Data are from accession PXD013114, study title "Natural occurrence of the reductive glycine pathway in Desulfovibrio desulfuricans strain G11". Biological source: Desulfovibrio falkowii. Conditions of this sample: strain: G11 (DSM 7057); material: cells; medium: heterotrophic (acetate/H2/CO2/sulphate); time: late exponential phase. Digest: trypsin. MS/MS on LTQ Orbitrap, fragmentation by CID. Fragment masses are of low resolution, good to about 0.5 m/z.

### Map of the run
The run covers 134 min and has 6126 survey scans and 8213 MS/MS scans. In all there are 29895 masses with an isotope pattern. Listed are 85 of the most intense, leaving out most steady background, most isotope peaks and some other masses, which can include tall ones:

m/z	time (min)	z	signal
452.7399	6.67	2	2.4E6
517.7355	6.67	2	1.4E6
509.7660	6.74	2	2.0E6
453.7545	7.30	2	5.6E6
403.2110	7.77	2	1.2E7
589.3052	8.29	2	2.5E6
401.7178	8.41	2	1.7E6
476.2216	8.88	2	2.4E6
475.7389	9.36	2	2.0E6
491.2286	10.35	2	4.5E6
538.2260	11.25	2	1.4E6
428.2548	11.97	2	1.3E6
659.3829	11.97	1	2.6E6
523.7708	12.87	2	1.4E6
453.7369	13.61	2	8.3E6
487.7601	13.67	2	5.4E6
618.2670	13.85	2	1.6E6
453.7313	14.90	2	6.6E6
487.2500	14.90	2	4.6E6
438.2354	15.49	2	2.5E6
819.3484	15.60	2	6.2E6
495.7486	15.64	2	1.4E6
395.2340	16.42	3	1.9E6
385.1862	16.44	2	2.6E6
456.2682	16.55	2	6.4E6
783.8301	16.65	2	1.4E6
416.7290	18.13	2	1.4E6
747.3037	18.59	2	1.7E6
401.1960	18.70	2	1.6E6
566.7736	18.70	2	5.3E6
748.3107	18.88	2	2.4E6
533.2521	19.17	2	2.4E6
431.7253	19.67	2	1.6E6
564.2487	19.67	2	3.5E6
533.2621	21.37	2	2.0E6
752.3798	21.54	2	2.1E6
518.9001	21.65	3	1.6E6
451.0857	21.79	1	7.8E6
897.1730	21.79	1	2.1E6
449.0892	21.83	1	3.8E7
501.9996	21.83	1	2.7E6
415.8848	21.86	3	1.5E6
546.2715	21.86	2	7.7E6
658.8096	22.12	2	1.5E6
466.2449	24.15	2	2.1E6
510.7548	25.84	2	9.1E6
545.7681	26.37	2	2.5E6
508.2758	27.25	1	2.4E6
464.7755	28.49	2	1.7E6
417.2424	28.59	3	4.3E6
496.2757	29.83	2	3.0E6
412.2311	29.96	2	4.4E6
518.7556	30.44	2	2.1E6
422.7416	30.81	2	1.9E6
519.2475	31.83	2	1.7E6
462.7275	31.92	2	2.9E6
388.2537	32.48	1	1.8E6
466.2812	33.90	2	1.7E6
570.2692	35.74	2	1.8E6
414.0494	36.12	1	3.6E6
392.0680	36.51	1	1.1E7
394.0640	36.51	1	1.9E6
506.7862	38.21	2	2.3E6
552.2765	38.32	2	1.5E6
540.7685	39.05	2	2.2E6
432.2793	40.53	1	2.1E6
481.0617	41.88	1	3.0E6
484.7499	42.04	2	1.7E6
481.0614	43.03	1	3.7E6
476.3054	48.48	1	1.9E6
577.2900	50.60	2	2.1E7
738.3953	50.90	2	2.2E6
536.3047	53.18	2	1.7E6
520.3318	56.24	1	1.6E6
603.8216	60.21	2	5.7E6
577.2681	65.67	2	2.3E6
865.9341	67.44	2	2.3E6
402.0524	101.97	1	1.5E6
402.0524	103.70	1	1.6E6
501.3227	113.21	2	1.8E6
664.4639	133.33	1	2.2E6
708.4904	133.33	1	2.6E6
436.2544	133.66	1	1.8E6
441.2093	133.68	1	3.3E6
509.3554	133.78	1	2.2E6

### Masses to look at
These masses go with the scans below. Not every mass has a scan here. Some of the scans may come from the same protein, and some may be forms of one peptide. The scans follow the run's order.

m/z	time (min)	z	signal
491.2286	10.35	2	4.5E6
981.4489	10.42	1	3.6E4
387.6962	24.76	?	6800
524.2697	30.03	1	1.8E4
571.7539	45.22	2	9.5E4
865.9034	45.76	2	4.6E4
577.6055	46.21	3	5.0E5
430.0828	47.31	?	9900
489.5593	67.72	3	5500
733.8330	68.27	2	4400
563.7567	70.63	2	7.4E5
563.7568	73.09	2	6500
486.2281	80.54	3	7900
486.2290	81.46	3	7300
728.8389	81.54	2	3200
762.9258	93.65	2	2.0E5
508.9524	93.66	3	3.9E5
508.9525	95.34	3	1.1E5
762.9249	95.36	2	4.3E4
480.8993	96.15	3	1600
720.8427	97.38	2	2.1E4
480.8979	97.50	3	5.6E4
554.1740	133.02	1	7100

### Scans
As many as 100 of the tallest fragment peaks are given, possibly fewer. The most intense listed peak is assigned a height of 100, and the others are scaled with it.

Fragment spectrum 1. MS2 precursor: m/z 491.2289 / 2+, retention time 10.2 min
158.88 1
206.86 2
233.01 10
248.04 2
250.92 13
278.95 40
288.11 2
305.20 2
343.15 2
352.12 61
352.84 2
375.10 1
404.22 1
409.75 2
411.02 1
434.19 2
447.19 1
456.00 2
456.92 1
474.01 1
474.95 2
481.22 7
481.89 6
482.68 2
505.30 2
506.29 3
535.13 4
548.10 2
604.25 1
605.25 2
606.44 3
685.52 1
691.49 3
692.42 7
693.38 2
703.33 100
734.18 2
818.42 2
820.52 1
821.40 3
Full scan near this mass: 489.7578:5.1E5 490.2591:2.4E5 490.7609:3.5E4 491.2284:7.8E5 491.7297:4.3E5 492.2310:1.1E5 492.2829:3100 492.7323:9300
Leading candidate: YDPATGETK 0.99
Protein: Adenylyl-sulfate reductase subunit alpha (aprA, A0ABQ0E4A1)
Identified fragments: [(250.92, "a2"), (278.95, "b2"), (352.12, "y7 2+"), (434.19, "y4"), (535.13, "y5"), (605.25, "b6"), (606.44, "y6"), (703.33, "y7"), (818.42, "y8")]

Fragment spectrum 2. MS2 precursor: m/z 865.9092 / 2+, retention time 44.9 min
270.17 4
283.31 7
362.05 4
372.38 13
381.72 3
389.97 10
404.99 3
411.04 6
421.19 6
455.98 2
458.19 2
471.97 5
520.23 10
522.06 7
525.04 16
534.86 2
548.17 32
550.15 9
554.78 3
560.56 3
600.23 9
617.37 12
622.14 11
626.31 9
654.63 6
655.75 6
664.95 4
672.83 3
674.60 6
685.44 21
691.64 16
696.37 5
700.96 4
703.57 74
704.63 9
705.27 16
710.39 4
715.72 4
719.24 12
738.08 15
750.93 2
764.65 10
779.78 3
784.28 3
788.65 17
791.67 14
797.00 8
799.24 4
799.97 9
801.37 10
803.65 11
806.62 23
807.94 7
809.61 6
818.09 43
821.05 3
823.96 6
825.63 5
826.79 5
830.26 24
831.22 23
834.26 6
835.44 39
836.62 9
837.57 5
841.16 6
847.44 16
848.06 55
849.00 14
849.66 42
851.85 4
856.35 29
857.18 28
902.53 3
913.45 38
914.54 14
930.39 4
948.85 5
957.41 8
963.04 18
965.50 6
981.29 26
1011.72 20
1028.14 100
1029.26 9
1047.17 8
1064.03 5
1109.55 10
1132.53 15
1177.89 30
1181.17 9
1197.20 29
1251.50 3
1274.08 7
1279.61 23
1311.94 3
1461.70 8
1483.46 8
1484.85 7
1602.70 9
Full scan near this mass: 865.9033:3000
Relative to scan 1, the neutral mass is about 749.36 Da heavier. The peaks in common include that scan's y7 and y8. Moved by the same mass: scan 1's b2 to 1028.14 (b8 here).
Leading candidate: C[Propionamide]FVNSKYDPATGETK 0.99
Protein: Adenylyl-sulfate reductase subunit alpha (aprA, A0ABQ0E4A1)
Identified fragments: [(421.19, "b3"), (622.14, "b5"), (655.75, "y12 2+"), (703.57, "y7"), (704.63, "y7 isotope"), (705.27, "y13 2+"), (818.09, "y8"), (913.45, "b7"), (914.54, "b7 isotope"), (981.29, "y9"), (1028.14, "b8"), (1029.26, "b8 isotope"), (1109.55, "y10"), (1483.46, "b13")]

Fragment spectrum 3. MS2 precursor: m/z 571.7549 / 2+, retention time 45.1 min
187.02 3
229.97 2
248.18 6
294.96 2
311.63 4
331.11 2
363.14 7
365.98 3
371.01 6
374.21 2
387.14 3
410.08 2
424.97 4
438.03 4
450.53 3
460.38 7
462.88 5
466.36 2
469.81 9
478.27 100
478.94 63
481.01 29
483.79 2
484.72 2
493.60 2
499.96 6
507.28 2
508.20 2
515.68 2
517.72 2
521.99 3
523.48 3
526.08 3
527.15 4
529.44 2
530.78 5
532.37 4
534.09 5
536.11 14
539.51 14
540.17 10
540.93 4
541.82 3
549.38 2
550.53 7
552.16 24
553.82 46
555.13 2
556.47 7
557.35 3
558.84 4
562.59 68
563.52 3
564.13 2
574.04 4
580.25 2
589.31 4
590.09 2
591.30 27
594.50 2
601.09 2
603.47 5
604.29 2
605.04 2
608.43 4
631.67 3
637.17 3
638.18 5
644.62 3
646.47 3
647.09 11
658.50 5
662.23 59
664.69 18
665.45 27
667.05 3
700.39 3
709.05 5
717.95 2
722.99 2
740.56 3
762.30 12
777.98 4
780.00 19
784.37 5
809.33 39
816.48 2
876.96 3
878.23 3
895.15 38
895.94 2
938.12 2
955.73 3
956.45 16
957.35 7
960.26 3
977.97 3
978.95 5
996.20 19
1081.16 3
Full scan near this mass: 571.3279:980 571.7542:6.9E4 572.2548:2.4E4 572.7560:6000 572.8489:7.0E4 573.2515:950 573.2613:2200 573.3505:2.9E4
Leading candidate: ADFM[Oxidation]ALDDTK 0.99
Protein: Adenylyl-sulfate reductase subunit alpha (aprA, A0ABQ0E4A1)
Identified fragments: [(187.02, "b2"), (248.18, "y2"), (363.14, "y3"), (469.81, "y8-H2O 2+"), (478.27, "y4"), (478.94, "y8 2+"), (481.01, "b4"), (534.09, "b5-H2O"), (536.11, "y9 2+"), (552.16, "b5"), (562.59, "precursor-H2O 2+"), (591.30, "y5"), (647.09, "b6-H2O"), (662.23, "y6"), (665.45, "b6"), (762.30, "b7-H2O"), (809.33, "y7"), (895.15, "b8"), (956.45, "y8"), (957.35, "y8 isotope"), (996.20, "b9")]

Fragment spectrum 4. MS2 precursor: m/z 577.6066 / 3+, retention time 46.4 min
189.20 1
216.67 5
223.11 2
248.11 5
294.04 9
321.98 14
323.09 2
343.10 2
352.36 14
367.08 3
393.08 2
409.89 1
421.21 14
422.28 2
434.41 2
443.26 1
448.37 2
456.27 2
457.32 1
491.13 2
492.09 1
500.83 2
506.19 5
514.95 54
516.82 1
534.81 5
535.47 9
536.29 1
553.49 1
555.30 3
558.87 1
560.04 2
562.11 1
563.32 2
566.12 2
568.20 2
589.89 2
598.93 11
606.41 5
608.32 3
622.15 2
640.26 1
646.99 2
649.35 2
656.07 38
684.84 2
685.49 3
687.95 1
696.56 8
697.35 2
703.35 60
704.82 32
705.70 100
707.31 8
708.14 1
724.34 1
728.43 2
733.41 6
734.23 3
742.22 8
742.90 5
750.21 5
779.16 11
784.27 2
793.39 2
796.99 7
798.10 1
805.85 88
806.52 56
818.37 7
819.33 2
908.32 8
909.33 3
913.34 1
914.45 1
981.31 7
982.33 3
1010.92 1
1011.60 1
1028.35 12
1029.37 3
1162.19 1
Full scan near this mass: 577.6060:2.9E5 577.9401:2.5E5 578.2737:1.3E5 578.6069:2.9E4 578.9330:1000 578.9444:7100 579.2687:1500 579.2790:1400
The same neutral mass as scan 2, at another charge. The peaks in common include that scan's b3, b8, y7, y8, y9, y12 2+ and y13 2+.
Leading candidate: C[Propionamide]FVNSKYDPATGETK 0.99
Protein: Adenylyl-sulfate reductase subunit alpha (aprA, A0ABQ0E4A1)
Identified fragments: [(248.11, "y2"), (294.04, "a2"), (321.98, "b2"), (352.36, "y7 2+"), (393.08, "a3"), (421.21, "b3"), (422.28, "b3 isotope"), (434.41, "y4"), (448.37, "b7-H2O 2+"), (514.95, "b8 2+"), (535.47, "y5 or b4"), (555.30, "y10 2+"), (598.93, "b10 2+ or y11 2+"), (606.41, "y6"), (646.99, "y12-H2O 2+"), (656.07, "y12 2+"), (703.35, "y7"), (705.70, "y13 2+"), (742.22, "b13 2+"), (750.21, "b6"), (779.16, "y14 2+"), (818.37, "y8"), (819.33, "y8 isotope"), (981.31, "y9"), (982.33, "y9 isotope"), (1028.35, "b8"), (1029.37, "b8 isotope")]

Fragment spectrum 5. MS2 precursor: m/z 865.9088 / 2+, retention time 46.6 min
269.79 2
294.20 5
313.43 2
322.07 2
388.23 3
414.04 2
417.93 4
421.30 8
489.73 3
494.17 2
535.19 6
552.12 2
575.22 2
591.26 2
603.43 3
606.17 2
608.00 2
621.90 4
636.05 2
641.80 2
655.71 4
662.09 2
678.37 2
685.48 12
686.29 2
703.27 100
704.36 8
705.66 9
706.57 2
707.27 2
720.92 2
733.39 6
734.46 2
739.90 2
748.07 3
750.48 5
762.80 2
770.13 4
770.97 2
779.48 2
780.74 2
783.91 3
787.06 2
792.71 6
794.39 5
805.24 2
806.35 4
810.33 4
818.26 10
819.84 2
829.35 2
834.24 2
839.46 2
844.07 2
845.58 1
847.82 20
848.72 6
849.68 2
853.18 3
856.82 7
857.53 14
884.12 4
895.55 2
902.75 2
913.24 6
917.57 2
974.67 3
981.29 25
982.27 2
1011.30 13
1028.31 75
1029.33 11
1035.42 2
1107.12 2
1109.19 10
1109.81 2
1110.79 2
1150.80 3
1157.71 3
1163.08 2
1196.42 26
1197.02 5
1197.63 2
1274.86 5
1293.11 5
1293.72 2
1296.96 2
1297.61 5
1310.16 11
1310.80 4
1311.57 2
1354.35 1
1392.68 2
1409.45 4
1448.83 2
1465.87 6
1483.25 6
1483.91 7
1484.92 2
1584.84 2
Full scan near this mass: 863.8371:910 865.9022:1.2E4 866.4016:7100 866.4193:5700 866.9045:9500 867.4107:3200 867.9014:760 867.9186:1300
Same precursor as scan 2, but 2 min later. Recurring here: that scan's b7, b8, y7, y8, y9, y10, y12 2+ and y13 2+.
Leading candidate: C[Propionamide]FVNSKYDPATGETK 0.99
Protein: Adenylyl-sulfate reductase subunit alpha (aprA, A0ABQ0E4A1)
Identified fragments: [(294.20, "a2"), (322.07, "b2"), (655.71, "y12 2+"), (703.27, "y7"), (704.36, "y7 isotope"), (705.66, "y13 2+"), (818.26, "y8"), (856.82, "precursor-H2O 2+"), (913.24, "b7"), (981.29, "y9"), (982.27, "y9 isotope"), (1011.30, "b8-NH3"), (1028.31, "b8"), (1029.33, "b8 isotope"), (1109.19, "y10"), (1196.42, "y11 or b10"), (1297.61, "b11"), (1310.16, "y12"), (1392.68, "y13-NH3"), (1409.45, "y13")]

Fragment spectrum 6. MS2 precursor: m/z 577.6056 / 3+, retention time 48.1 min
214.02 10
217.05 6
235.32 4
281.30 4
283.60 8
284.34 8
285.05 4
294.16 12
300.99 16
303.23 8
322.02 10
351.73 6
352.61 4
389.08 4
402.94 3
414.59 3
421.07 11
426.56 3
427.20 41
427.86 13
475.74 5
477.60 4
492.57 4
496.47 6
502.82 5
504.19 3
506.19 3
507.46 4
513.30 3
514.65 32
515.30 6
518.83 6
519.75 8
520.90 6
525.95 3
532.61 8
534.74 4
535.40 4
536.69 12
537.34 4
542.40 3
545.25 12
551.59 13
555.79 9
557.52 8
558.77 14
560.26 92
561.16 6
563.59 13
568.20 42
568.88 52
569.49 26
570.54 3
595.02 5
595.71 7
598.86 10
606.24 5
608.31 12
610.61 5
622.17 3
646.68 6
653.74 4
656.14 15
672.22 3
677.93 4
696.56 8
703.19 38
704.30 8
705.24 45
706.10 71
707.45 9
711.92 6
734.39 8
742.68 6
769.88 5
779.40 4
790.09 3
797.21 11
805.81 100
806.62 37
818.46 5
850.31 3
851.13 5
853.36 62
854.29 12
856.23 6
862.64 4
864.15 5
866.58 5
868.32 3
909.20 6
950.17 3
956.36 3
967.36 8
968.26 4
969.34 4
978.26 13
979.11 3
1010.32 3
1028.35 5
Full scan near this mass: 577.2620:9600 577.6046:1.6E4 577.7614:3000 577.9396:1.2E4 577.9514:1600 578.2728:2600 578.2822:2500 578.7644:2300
Same precursor as scan 4, but 2 min later. Recurring here: that scan's b3, b8, b8 2+, y6, y7, y8, y12 2+ and y13 2+.
Leading candidate: C[Propionamide]FVNSKYDPATGETK 0.99
Protein: Adenylyl-sulfate reductase subunit alpha (aprA, A0ABQ0E4A1)
Identified fragments: [(294.16, "a2"), (322.02, "b2"), (421.07, "b3"), (514.65, "b8 2+"), (563.59, "b9 2+"), (598.86, "y11 2+ or b10 2+"), (606.24, "y6"), (622.17, "b5"), (656.14, "y12 2+"), (696.56, "y13-H2O 2+"), (703.19, "y7"), (704.30, "y7 isotope"), (705.24, "y13 2+"), (818.46, "y8"), (1028.35, "b8")]

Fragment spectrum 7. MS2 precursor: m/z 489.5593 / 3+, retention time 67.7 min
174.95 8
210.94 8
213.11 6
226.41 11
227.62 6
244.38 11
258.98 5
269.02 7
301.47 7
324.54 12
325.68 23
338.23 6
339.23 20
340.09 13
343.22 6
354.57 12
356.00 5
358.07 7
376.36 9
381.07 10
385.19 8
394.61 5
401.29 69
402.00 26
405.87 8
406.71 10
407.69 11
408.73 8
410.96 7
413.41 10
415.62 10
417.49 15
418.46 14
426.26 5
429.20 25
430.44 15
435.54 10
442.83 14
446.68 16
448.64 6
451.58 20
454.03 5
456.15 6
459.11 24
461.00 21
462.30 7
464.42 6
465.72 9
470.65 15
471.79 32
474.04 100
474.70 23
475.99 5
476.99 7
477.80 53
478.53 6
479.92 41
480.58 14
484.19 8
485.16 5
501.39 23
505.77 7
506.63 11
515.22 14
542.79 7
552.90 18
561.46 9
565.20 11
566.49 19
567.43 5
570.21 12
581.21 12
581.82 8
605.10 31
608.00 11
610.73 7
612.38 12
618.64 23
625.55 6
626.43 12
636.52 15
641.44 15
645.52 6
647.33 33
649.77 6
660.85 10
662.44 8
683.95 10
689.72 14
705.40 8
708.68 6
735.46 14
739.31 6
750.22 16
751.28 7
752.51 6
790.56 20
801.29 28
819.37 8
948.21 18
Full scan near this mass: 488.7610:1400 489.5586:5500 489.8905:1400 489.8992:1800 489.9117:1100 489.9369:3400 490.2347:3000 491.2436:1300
Leading candidate: EESRYPGFYYR 0.99
Protein: Adenylyl-sulfate reductase subunit alpha (aprA, A0ABQ0E4A1)
Identified fragments: [(174.95, "y1"), (258.98, "b2"), (338.23, "y2"), (402.00, "y6 2+"), (501.39, "y3"), (561.46, "y8 2+"), (565.20, "b9 2+"), (605.10, "y9 2+"), (705.40, "y5"), (819.37, "b7")]

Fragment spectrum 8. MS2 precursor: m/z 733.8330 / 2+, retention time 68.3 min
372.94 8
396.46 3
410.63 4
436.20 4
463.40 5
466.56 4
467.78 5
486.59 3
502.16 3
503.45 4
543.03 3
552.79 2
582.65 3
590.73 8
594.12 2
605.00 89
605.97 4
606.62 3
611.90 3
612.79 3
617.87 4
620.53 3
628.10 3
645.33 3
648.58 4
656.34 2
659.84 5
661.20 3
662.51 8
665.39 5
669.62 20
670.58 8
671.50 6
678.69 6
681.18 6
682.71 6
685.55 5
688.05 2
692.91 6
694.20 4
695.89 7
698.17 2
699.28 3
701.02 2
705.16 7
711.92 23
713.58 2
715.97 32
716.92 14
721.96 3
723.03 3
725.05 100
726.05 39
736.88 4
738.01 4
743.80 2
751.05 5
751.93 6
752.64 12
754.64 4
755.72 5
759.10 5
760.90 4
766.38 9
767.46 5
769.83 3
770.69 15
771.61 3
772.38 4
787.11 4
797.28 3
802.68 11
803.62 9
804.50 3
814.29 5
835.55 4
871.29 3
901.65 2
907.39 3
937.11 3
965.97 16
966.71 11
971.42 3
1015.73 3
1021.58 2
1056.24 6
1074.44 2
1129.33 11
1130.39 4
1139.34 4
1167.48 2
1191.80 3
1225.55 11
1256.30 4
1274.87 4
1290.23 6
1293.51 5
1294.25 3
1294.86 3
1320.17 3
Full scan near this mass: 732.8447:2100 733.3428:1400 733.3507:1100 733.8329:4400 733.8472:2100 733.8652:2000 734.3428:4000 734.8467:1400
Leading candidate: EESRYPGFYYR 0.90
Protein: Adenylyl-sulfate reductase subunit alpha (aprA, A0ABQ0E4A1)
Identified fragments: [(502.16, "b4"), (605.00, "y9 2+"), (669.62, "y10 2+"), (705.16, "y5"), (725.05, "precursor-H2O 2+"), (1129.33, "b9"), (1130.39, "b9 isotope")]

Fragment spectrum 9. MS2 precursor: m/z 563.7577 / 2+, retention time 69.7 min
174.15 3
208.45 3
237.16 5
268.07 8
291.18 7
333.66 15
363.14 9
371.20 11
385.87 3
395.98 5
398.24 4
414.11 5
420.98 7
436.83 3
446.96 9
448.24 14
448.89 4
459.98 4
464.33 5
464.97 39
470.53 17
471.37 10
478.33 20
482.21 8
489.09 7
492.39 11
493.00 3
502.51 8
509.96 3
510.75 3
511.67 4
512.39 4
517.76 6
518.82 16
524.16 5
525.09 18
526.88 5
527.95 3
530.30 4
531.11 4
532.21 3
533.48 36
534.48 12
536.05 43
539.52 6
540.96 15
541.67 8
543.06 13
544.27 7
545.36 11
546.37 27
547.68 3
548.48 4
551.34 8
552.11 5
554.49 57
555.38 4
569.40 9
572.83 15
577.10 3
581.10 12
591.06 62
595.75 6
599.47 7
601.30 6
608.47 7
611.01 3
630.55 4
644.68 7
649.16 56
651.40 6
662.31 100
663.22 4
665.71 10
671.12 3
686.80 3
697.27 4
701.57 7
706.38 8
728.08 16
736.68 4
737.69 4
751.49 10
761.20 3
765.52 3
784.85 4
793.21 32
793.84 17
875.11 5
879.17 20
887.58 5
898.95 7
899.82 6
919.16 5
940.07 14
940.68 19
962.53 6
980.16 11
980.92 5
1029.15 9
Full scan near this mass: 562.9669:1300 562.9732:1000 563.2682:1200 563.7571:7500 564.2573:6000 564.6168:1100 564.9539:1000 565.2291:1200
Relative to scan 3, this peptide measures about 15.99 Da lighter. Shared peaks include scan 3's y3, y5 and y6. Moved by the same mass: scan 3's b4 to 464.97, b5 to 536.05, b6 to 649.16, b8 to 879.17, b9 to 980.16.
Leading candidate: ADFMALDDTK 0.99
Protein: Adenylyl-sulfate reductase subunit alpha (aprA, A0ABQ0E4A1)
Identified fragments: [(363.14, "y3"), (446.96, "b4-H2O"), (464.97, "b4"), (470.53, "y8 2+"), (536.05, "b5"), (554.49, "precursor-H2O 2+"), (591.06, "y5"), (649.16, "b6"), (662.31, "y6"), (663.22, "y6 isotope"), (793.21, "y7"), (879.17, "b8"), (940.07, "y8"), (980.16, "b9")]

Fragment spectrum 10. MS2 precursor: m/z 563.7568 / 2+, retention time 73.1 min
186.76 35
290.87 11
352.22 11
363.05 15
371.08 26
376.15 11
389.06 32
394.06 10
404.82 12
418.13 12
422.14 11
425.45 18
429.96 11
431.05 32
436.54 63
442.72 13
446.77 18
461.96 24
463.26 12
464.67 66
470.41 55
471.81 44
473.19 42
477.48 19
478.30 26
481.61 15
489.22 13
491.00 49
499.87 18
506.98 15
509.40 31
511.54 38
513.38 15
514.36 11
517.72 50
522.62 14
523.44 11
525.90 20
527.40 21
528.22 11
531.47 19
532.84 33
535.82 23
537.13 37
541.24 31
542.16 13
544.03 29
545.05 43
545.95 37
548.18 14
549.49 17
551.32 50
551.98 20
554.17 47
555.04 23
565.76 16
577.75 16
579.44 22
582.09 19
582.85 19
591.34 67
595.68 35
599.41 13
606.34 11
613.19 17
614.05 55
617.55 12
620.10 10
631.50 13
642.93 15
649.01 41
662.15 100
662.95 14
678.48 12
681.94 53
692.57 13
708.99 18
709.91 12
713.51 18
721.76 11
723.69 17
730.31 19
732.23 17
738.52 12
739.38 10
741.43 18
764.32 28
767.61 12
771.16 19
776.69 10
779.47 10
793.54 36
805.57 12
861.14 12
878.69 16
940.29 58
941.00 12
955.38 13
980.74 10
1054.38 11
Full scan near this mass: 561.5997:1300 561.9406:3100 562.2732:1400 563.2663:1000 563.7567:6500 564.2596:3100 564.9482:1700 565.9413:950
The same precursor as scan 9, but 3 min later. Shared peaks include scan 9's b6, y3, y5, y6 and y8.
Leading candidate: ADFMALDDTK 0.99
Protein: Adenylyl-sulfate reductase subunit alpha (aprA, A0ABQ0E4A1)
Identified fragments: [(186.76, "b2"), (363.05, "y3"), (591.34, "y5"), (649.01, "b6"), (662.15, "y6"), (764.32, "b7"), (861.14, "b8-H2O"), (940.29, "y8")]

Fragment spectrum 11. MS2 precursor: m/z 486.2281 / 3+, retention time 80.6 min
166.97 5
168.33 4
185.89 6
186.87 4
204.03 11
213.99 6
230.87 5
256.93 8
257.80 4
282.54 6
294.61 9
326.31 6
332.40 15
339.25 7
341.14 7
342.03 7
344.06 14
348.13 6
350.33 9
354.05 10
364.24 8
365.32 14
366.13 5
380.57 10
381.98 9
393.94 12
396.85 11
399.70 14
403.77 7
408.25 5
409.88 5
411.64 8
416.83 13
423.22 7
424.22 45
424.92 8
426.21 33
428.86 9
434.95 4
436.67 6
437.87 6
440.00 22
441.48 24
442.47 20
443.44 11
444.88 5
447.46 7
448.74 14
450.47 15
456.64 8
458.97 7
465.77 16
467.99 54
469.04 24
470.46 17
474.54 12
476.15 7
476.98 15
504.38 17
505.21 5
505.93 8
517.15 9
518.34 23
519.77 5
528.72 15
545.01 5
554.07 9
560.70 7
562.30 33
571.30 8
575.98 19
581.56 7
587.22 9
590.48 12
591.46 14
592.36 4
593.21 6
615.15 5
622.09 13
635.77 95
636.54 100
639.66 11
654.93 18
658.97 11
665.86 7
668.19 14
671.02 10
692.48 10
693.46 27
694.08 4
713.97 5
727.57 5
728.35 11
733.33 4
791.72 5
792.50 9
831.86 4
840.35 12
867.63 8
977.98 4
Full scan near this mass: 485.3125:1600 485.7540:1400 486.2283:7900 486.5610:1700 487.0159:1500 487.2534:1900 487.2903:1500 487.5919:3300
Against scan 3, the neutral mass is about 314.17 Da heavier. Shifted by that mass, divided by the ion's charge: scan 3's y2 to 562.30 (y4 here), y4 to 792.50 (y6 here), y8 2+ to 635.77 (y10 2+ here), y9 2+ to 693.46 (y11 2+ here).
Leading candidate: ADFM[Oxidation]ALDDTKWK 0.90
Protein: Adenylyl-sulfate reductase subunit alpha (aprA, A0ABQ0E4A1)
Identified fragments: [(396.85, "y6 2+"), (424.22, "y10 3+"), (562.30, "y4"), (635.77, "y10 2+"), (693.46, "y11 2+"), (792.50, "y6")]

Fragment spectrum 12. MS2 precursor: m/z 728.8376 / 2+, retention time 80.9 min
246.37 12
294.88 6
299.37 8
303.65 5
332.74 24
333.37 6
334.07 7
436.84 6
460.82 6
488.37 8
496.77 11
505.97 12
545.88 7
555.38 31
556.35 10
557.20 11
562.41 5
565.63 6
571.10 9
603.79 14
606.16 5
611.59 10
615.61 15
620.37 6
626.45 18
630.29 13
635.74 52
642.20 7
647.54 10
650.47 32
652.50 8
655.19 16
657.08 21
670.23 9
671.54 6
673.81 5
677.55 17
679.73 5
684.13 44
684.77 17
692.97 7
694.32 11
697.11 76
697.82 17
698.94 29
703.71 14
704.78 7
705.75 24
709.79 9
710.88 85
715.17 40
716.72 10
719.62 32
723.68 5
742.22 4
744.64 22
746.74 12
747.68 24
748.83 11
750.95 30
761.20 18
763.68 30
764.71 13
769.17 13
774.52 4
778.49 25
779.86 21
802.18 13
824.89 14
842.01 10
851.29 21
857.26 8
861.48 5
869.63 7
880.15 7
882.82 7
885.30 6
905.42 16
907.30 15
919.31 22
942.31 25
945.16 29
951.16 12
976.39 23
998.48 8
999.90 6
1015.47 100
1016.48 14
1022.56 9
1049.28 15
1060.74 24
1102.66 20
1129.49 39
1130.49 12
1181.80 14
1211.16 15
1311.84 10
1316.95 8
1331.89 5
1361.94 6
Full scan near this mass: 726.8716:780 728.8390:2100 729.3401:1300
Against scan 3, the neutral mass is about 314.17 Da heavier. Moved by the same mass, divided by the ion's charge: that scan's y6 to 976.39 (y8 here), y8 2+ to 635.74 (y10 2+ here), y9 2+ to 692.97 (y11 2+ here).
Leading candidate: ADFM[Oxidation]ALDDTKWK 0.90
Protein: Adenylyl-sulfate reductase subunit alpha (aprA, A0ABQ0E4A1)
Identified fragments: [(332.74, "y2"), (460.82, "y3"), (488.37, "y8 2+"), (635.74, "y10 2+"), (684.13, "y11-H2O 2+"), (692.97, "y11 2+"), (719.62, "precursor-H2O 2+"), (779.86, "b7"), (976.39, "y8")]

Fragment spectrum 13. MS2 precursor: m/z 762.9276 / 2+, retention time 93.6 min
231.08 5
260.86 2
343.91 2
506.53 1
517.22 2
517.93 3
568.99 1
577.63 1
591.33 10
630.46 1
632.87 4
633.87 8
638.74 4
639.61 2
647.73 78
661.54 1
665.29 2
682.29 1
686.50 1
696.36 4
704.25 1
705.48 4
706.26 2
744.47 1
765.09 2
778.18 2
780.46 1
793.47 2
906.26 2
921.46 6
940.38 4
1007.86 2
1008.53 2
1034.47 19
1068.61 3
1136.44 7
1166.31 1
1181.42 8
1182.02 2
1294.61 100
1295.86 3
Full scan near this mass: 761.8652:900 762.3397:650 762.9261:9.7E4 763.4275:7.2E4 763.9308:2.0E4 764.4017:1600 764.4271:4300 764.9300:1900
Leading candidate: IFKKPYYQIIPD 0.99
Protein: Adenylyl-sulfate reductase subunit alpha (aprA, A0ABQ0E4A1)
Identified fragments: [(231.08, "y2"), (260.86, "b2"), (343.91, "y3"), (517.22, "b4"), (591.33, "b9 2+"), (632.87, "y10 2+"), (647.73, "b10 2+"), (696.36, "b11 2+"), (940.38, "b7"), (1068.61, "b8"), (1136.44, "y9"), (1181.42, "b9"), (1294.61, "b10")]

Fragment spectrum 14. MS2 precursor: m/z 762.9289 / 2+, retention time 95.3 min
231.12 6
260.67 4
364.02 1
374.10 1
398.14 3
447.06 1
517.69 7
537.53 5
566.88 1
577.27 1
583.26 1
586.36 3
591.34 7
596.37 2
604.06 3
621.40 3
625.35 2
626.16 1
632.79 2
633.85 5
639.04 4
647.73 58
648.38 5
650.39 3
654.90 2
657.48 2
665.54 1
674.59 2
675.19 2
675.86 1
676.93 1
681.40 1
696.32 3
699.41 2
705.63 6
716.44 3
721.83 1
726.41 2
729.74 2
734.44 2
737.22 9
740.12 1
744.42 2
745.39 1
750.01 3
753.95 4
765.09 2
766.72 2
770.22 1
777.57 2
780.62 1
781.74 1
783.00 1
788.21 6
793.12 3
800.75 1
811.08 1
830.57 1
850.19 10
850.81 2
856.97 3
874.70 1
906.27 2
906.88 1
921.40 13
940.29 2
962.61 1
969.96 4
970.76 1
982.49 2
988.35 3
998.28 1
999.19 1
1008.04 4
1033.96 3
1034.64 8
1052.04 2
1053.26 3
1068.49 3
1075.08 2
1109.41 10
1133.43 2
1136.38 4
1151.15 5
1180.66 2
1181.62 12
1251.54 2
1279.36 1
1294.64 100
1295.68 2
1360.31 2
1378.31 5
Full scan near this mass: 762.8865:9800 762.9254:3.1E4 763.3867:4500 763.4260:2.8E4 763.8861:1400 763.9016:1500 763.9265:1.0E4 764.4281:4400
The same precursor as scan 13, but 2 min later. The peaks in common include scan 13's b7, b8, b9, b10, b10 2+, y2, y9 and y10 2+.
Leading candidate: IFKKPYYQIIPD 0.99
Protein: Adenylyl-sulfate reductase subunit alpha (aprA, A0ABQ0E4A1)
Identified fragments: [(231.12, "y2"), (586.36, "a5"), (632.79, "y10 2+"), (647.73, "b10 2+"), (753.95, "precursor-H2O 2+"), (940.29, "b7"), (1068.49, "b8"), (1136.38, "y9"), (1181.62, "b9"), (1294.64, "b10"), (1295.68, "b10 isotope")]

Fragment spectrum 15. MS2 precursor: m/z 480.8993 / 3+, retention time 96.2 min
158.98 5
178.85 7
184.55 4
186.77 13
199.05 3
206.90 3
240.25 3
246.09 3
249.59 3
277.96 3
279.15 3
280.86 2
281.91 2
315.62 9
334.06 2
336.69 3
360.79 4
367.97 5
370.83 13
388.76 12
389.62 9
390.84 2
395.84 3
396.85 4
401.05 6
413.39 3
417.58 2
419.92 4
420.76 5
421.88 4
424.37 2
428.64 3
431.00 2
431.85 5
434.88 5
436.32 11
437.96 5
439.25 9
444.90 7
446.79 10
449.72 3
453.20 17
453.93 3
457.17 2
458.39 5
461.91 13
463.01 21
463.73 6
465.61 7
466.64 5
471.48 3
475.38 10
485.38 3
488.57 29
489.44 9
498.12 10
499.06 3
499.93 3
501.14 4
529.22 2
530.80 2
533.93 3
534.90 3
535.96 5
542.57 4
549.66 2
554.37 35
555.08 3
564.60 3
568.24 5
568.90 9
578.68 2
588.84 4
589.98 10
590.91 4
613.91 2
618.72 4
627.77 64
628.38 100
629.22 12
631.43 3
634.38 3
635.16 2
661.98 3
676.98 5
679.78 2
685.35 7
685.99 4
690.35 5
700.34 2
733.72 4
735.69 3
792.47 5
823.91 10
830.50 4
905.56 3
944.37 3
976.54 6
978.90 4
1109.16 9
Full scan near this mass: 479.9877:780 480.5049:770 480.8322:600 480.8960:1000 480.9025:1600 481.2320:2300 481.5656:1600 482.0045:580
Against scan 12, this peptide measures about 15.98 Da lighter. Recurring here: scan 12's y8 and y8 2+. Moved by the same mass, divided by the ion's charge: scan 12's y10 2+ to 627.77.
Leading candidate: ADFMALDDTKWK 0.99
Protein: Adenylyl-sulfate reductase subunit alpha (aprA, A0ABQ0E4A1)
Identified fragments: [(334.06, "b3"), (453.20, "y7 2+"), (488.57, "y8 2+"), (554.37, "y9 2+"), (627.77, "y10 2+"), (792.47, "y6"), (905.56, "y7"), (976.54, "y8")]

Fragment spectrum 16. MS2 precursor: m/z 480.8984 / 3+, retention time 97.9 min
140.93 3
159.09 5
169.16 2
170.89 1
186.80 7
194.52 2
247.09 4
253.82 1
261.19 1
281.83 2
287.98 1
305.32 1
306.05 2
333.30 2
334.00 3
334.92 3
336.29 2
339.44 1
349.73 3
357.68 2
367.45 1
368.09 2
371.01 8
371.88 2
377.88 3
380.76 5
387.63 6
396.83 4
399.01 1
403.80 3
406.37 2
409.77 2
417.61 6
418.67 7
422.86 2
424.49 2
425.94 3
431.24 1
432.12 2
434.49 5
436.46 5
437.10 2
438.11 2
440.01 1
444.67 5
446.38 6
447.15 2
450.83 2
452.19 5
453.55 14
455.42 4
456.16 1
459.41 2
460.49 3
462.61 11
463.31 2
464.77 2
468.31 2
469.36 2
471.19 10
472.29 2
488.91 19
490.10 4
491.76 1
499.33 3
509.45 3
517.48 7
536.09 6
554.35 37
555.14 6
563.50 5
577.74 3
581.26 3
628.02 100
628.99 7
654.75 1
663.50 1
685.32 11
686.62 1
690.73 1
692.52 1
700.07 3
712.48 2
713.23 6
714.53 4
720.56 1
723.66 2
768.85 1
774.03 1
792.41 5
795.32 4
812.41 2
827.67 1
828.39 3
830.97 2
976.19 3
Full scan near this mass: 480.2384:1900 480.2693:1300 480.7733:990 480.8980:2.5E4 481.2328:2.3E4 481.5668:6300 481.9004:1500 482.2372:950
The same precursor as scan 15, but 2 min later. Recurring here: scan 15's b3, y6, y7 2+, y8 2+, y9 2+ and y10 2+.
Leading candidate: ADFMALDDTKWK 0.99
Protein: Adenylyl-sulfate reductase subunit alpha (aprA, A0ABQ0E4A1)
Identified fragments: [(334.00, "b3"), (453.55, "y7 2+"), (488.91, "y8 2+"), (536.09, "b5"), (554.35, "y9 2+"), (628.02, "y10 2+"), (685.32, "y11 2+"), (792.41, "y6")]

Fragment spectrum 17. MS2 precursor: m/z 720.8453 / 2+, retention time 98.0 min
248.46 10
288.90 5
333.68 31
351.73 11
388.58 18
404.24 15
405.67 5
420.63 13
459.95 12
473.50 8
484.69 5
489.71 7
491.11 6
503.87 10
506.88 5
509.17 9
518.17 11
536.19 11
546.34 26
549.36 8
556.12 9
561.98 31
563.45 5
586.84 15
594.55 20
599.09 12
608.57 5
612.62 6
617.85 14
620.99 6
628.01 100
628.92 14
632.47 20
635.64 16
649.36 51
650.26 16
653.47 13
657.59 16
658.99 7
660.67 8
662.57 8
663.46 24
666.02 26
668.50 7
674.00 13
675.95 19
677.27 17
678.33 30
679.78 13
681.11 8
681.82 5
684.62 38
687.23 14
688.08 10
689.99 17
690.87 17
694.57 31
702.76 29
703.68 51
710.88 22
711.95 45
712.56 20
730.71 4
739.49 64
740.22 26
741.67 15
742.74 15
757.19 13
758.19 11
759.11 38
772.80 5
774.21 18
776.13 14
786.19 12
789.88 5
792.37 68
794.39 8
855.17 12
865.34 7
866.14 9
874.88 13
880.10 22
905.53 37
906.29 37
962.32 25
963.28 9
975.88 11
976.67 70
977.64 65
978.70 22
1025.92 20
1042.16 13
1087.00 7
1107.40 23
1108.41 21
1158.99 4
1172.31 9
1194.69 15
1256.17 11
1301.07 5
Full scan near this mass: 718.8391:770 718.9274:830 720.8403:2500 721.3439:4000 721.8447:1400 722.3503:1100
The same neutral mass as scan 15, in a different charge state, but 2 min later. Recurring here: scan 15's y6, y7, y8 and y10 2+.
Leading candidate: ADFMALDDTKWK 0.99
Protein: Adenylyl-sulfate reductase subunit alpha (aprA, A0ABQ0E4A1)
Identified fragments: [(518.17, "b5-H2O"), (536.19, "b5"), (628.01, "y10 2+"), (649.36, "b6"), (650.26, "b6 isotope"), (677.27, "y5"), (711.95, "precursor-H2O 2+"), (792.37, "y6"), (905.53, "y7"), (962.32, "b9-H2O"), (963.28, "b9-H2O isotope"), (976.67, "y8"), (1107.40, "y9")]

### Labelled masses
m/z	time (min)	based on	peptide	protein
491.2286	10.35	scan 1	YDPATGETK	aprA
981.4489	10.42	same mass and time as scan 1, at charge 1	YDPATGETK	aprA
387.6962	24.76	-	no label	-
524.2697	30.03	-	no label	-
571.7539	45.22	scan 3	ADFM[Oxidation]ALDDTK	aprA
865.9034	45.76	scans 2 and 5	C[Propionamide]FVNSKYDPATGETK	aprA
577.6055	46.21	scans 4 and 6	C[Propionamide]FVNSKYDPATGETK	aprA
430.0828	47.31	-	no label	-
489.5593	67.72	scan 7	EESRYPGFYYR	aprA
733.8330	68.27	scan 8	EESRYPGFYYR	aprA
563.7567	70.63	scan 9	ADFMALDDTK	aprA
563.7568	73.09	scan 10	ADFMALDDTK	aprA
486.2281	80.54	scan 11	ADFM[Oxidation]ALDDTKWK	aprA
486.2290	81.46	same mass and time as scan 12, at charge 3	ADFM[Oxidation]ALDDTKWK	aprA
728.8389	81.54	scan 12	ADFM[Oxidation]ALDDTKWK	aprA
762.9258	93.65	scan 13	IFKKPYYQIIPD	aprA
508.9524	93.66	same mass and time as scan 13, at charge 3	IFKKPYYQIIPD	aprA
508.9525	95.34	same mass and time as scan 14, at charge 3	IFKKPYYQIIPD	aprA
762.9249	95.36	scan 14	IFKKPYYQIIPD	aprA
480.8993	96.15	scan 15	ADFMALDDTKWK	aprA
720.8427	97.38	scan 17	ADFMALDDTKWK	aprA
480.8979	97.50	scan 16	ADFMALDDTKWK	aprA
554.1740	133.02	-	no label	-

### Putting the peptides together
- Scans 1, 2, 3, 4, 5, 6, 7, 8, 9, 10, 11, 12, 13, 14, 15, 16 and 17: 6 peptides of Adenylyl-sulfate reductase subunit alpha (aprA, A0ABQ0E4A1). These scans cover residues 613-662 of its 662 residues.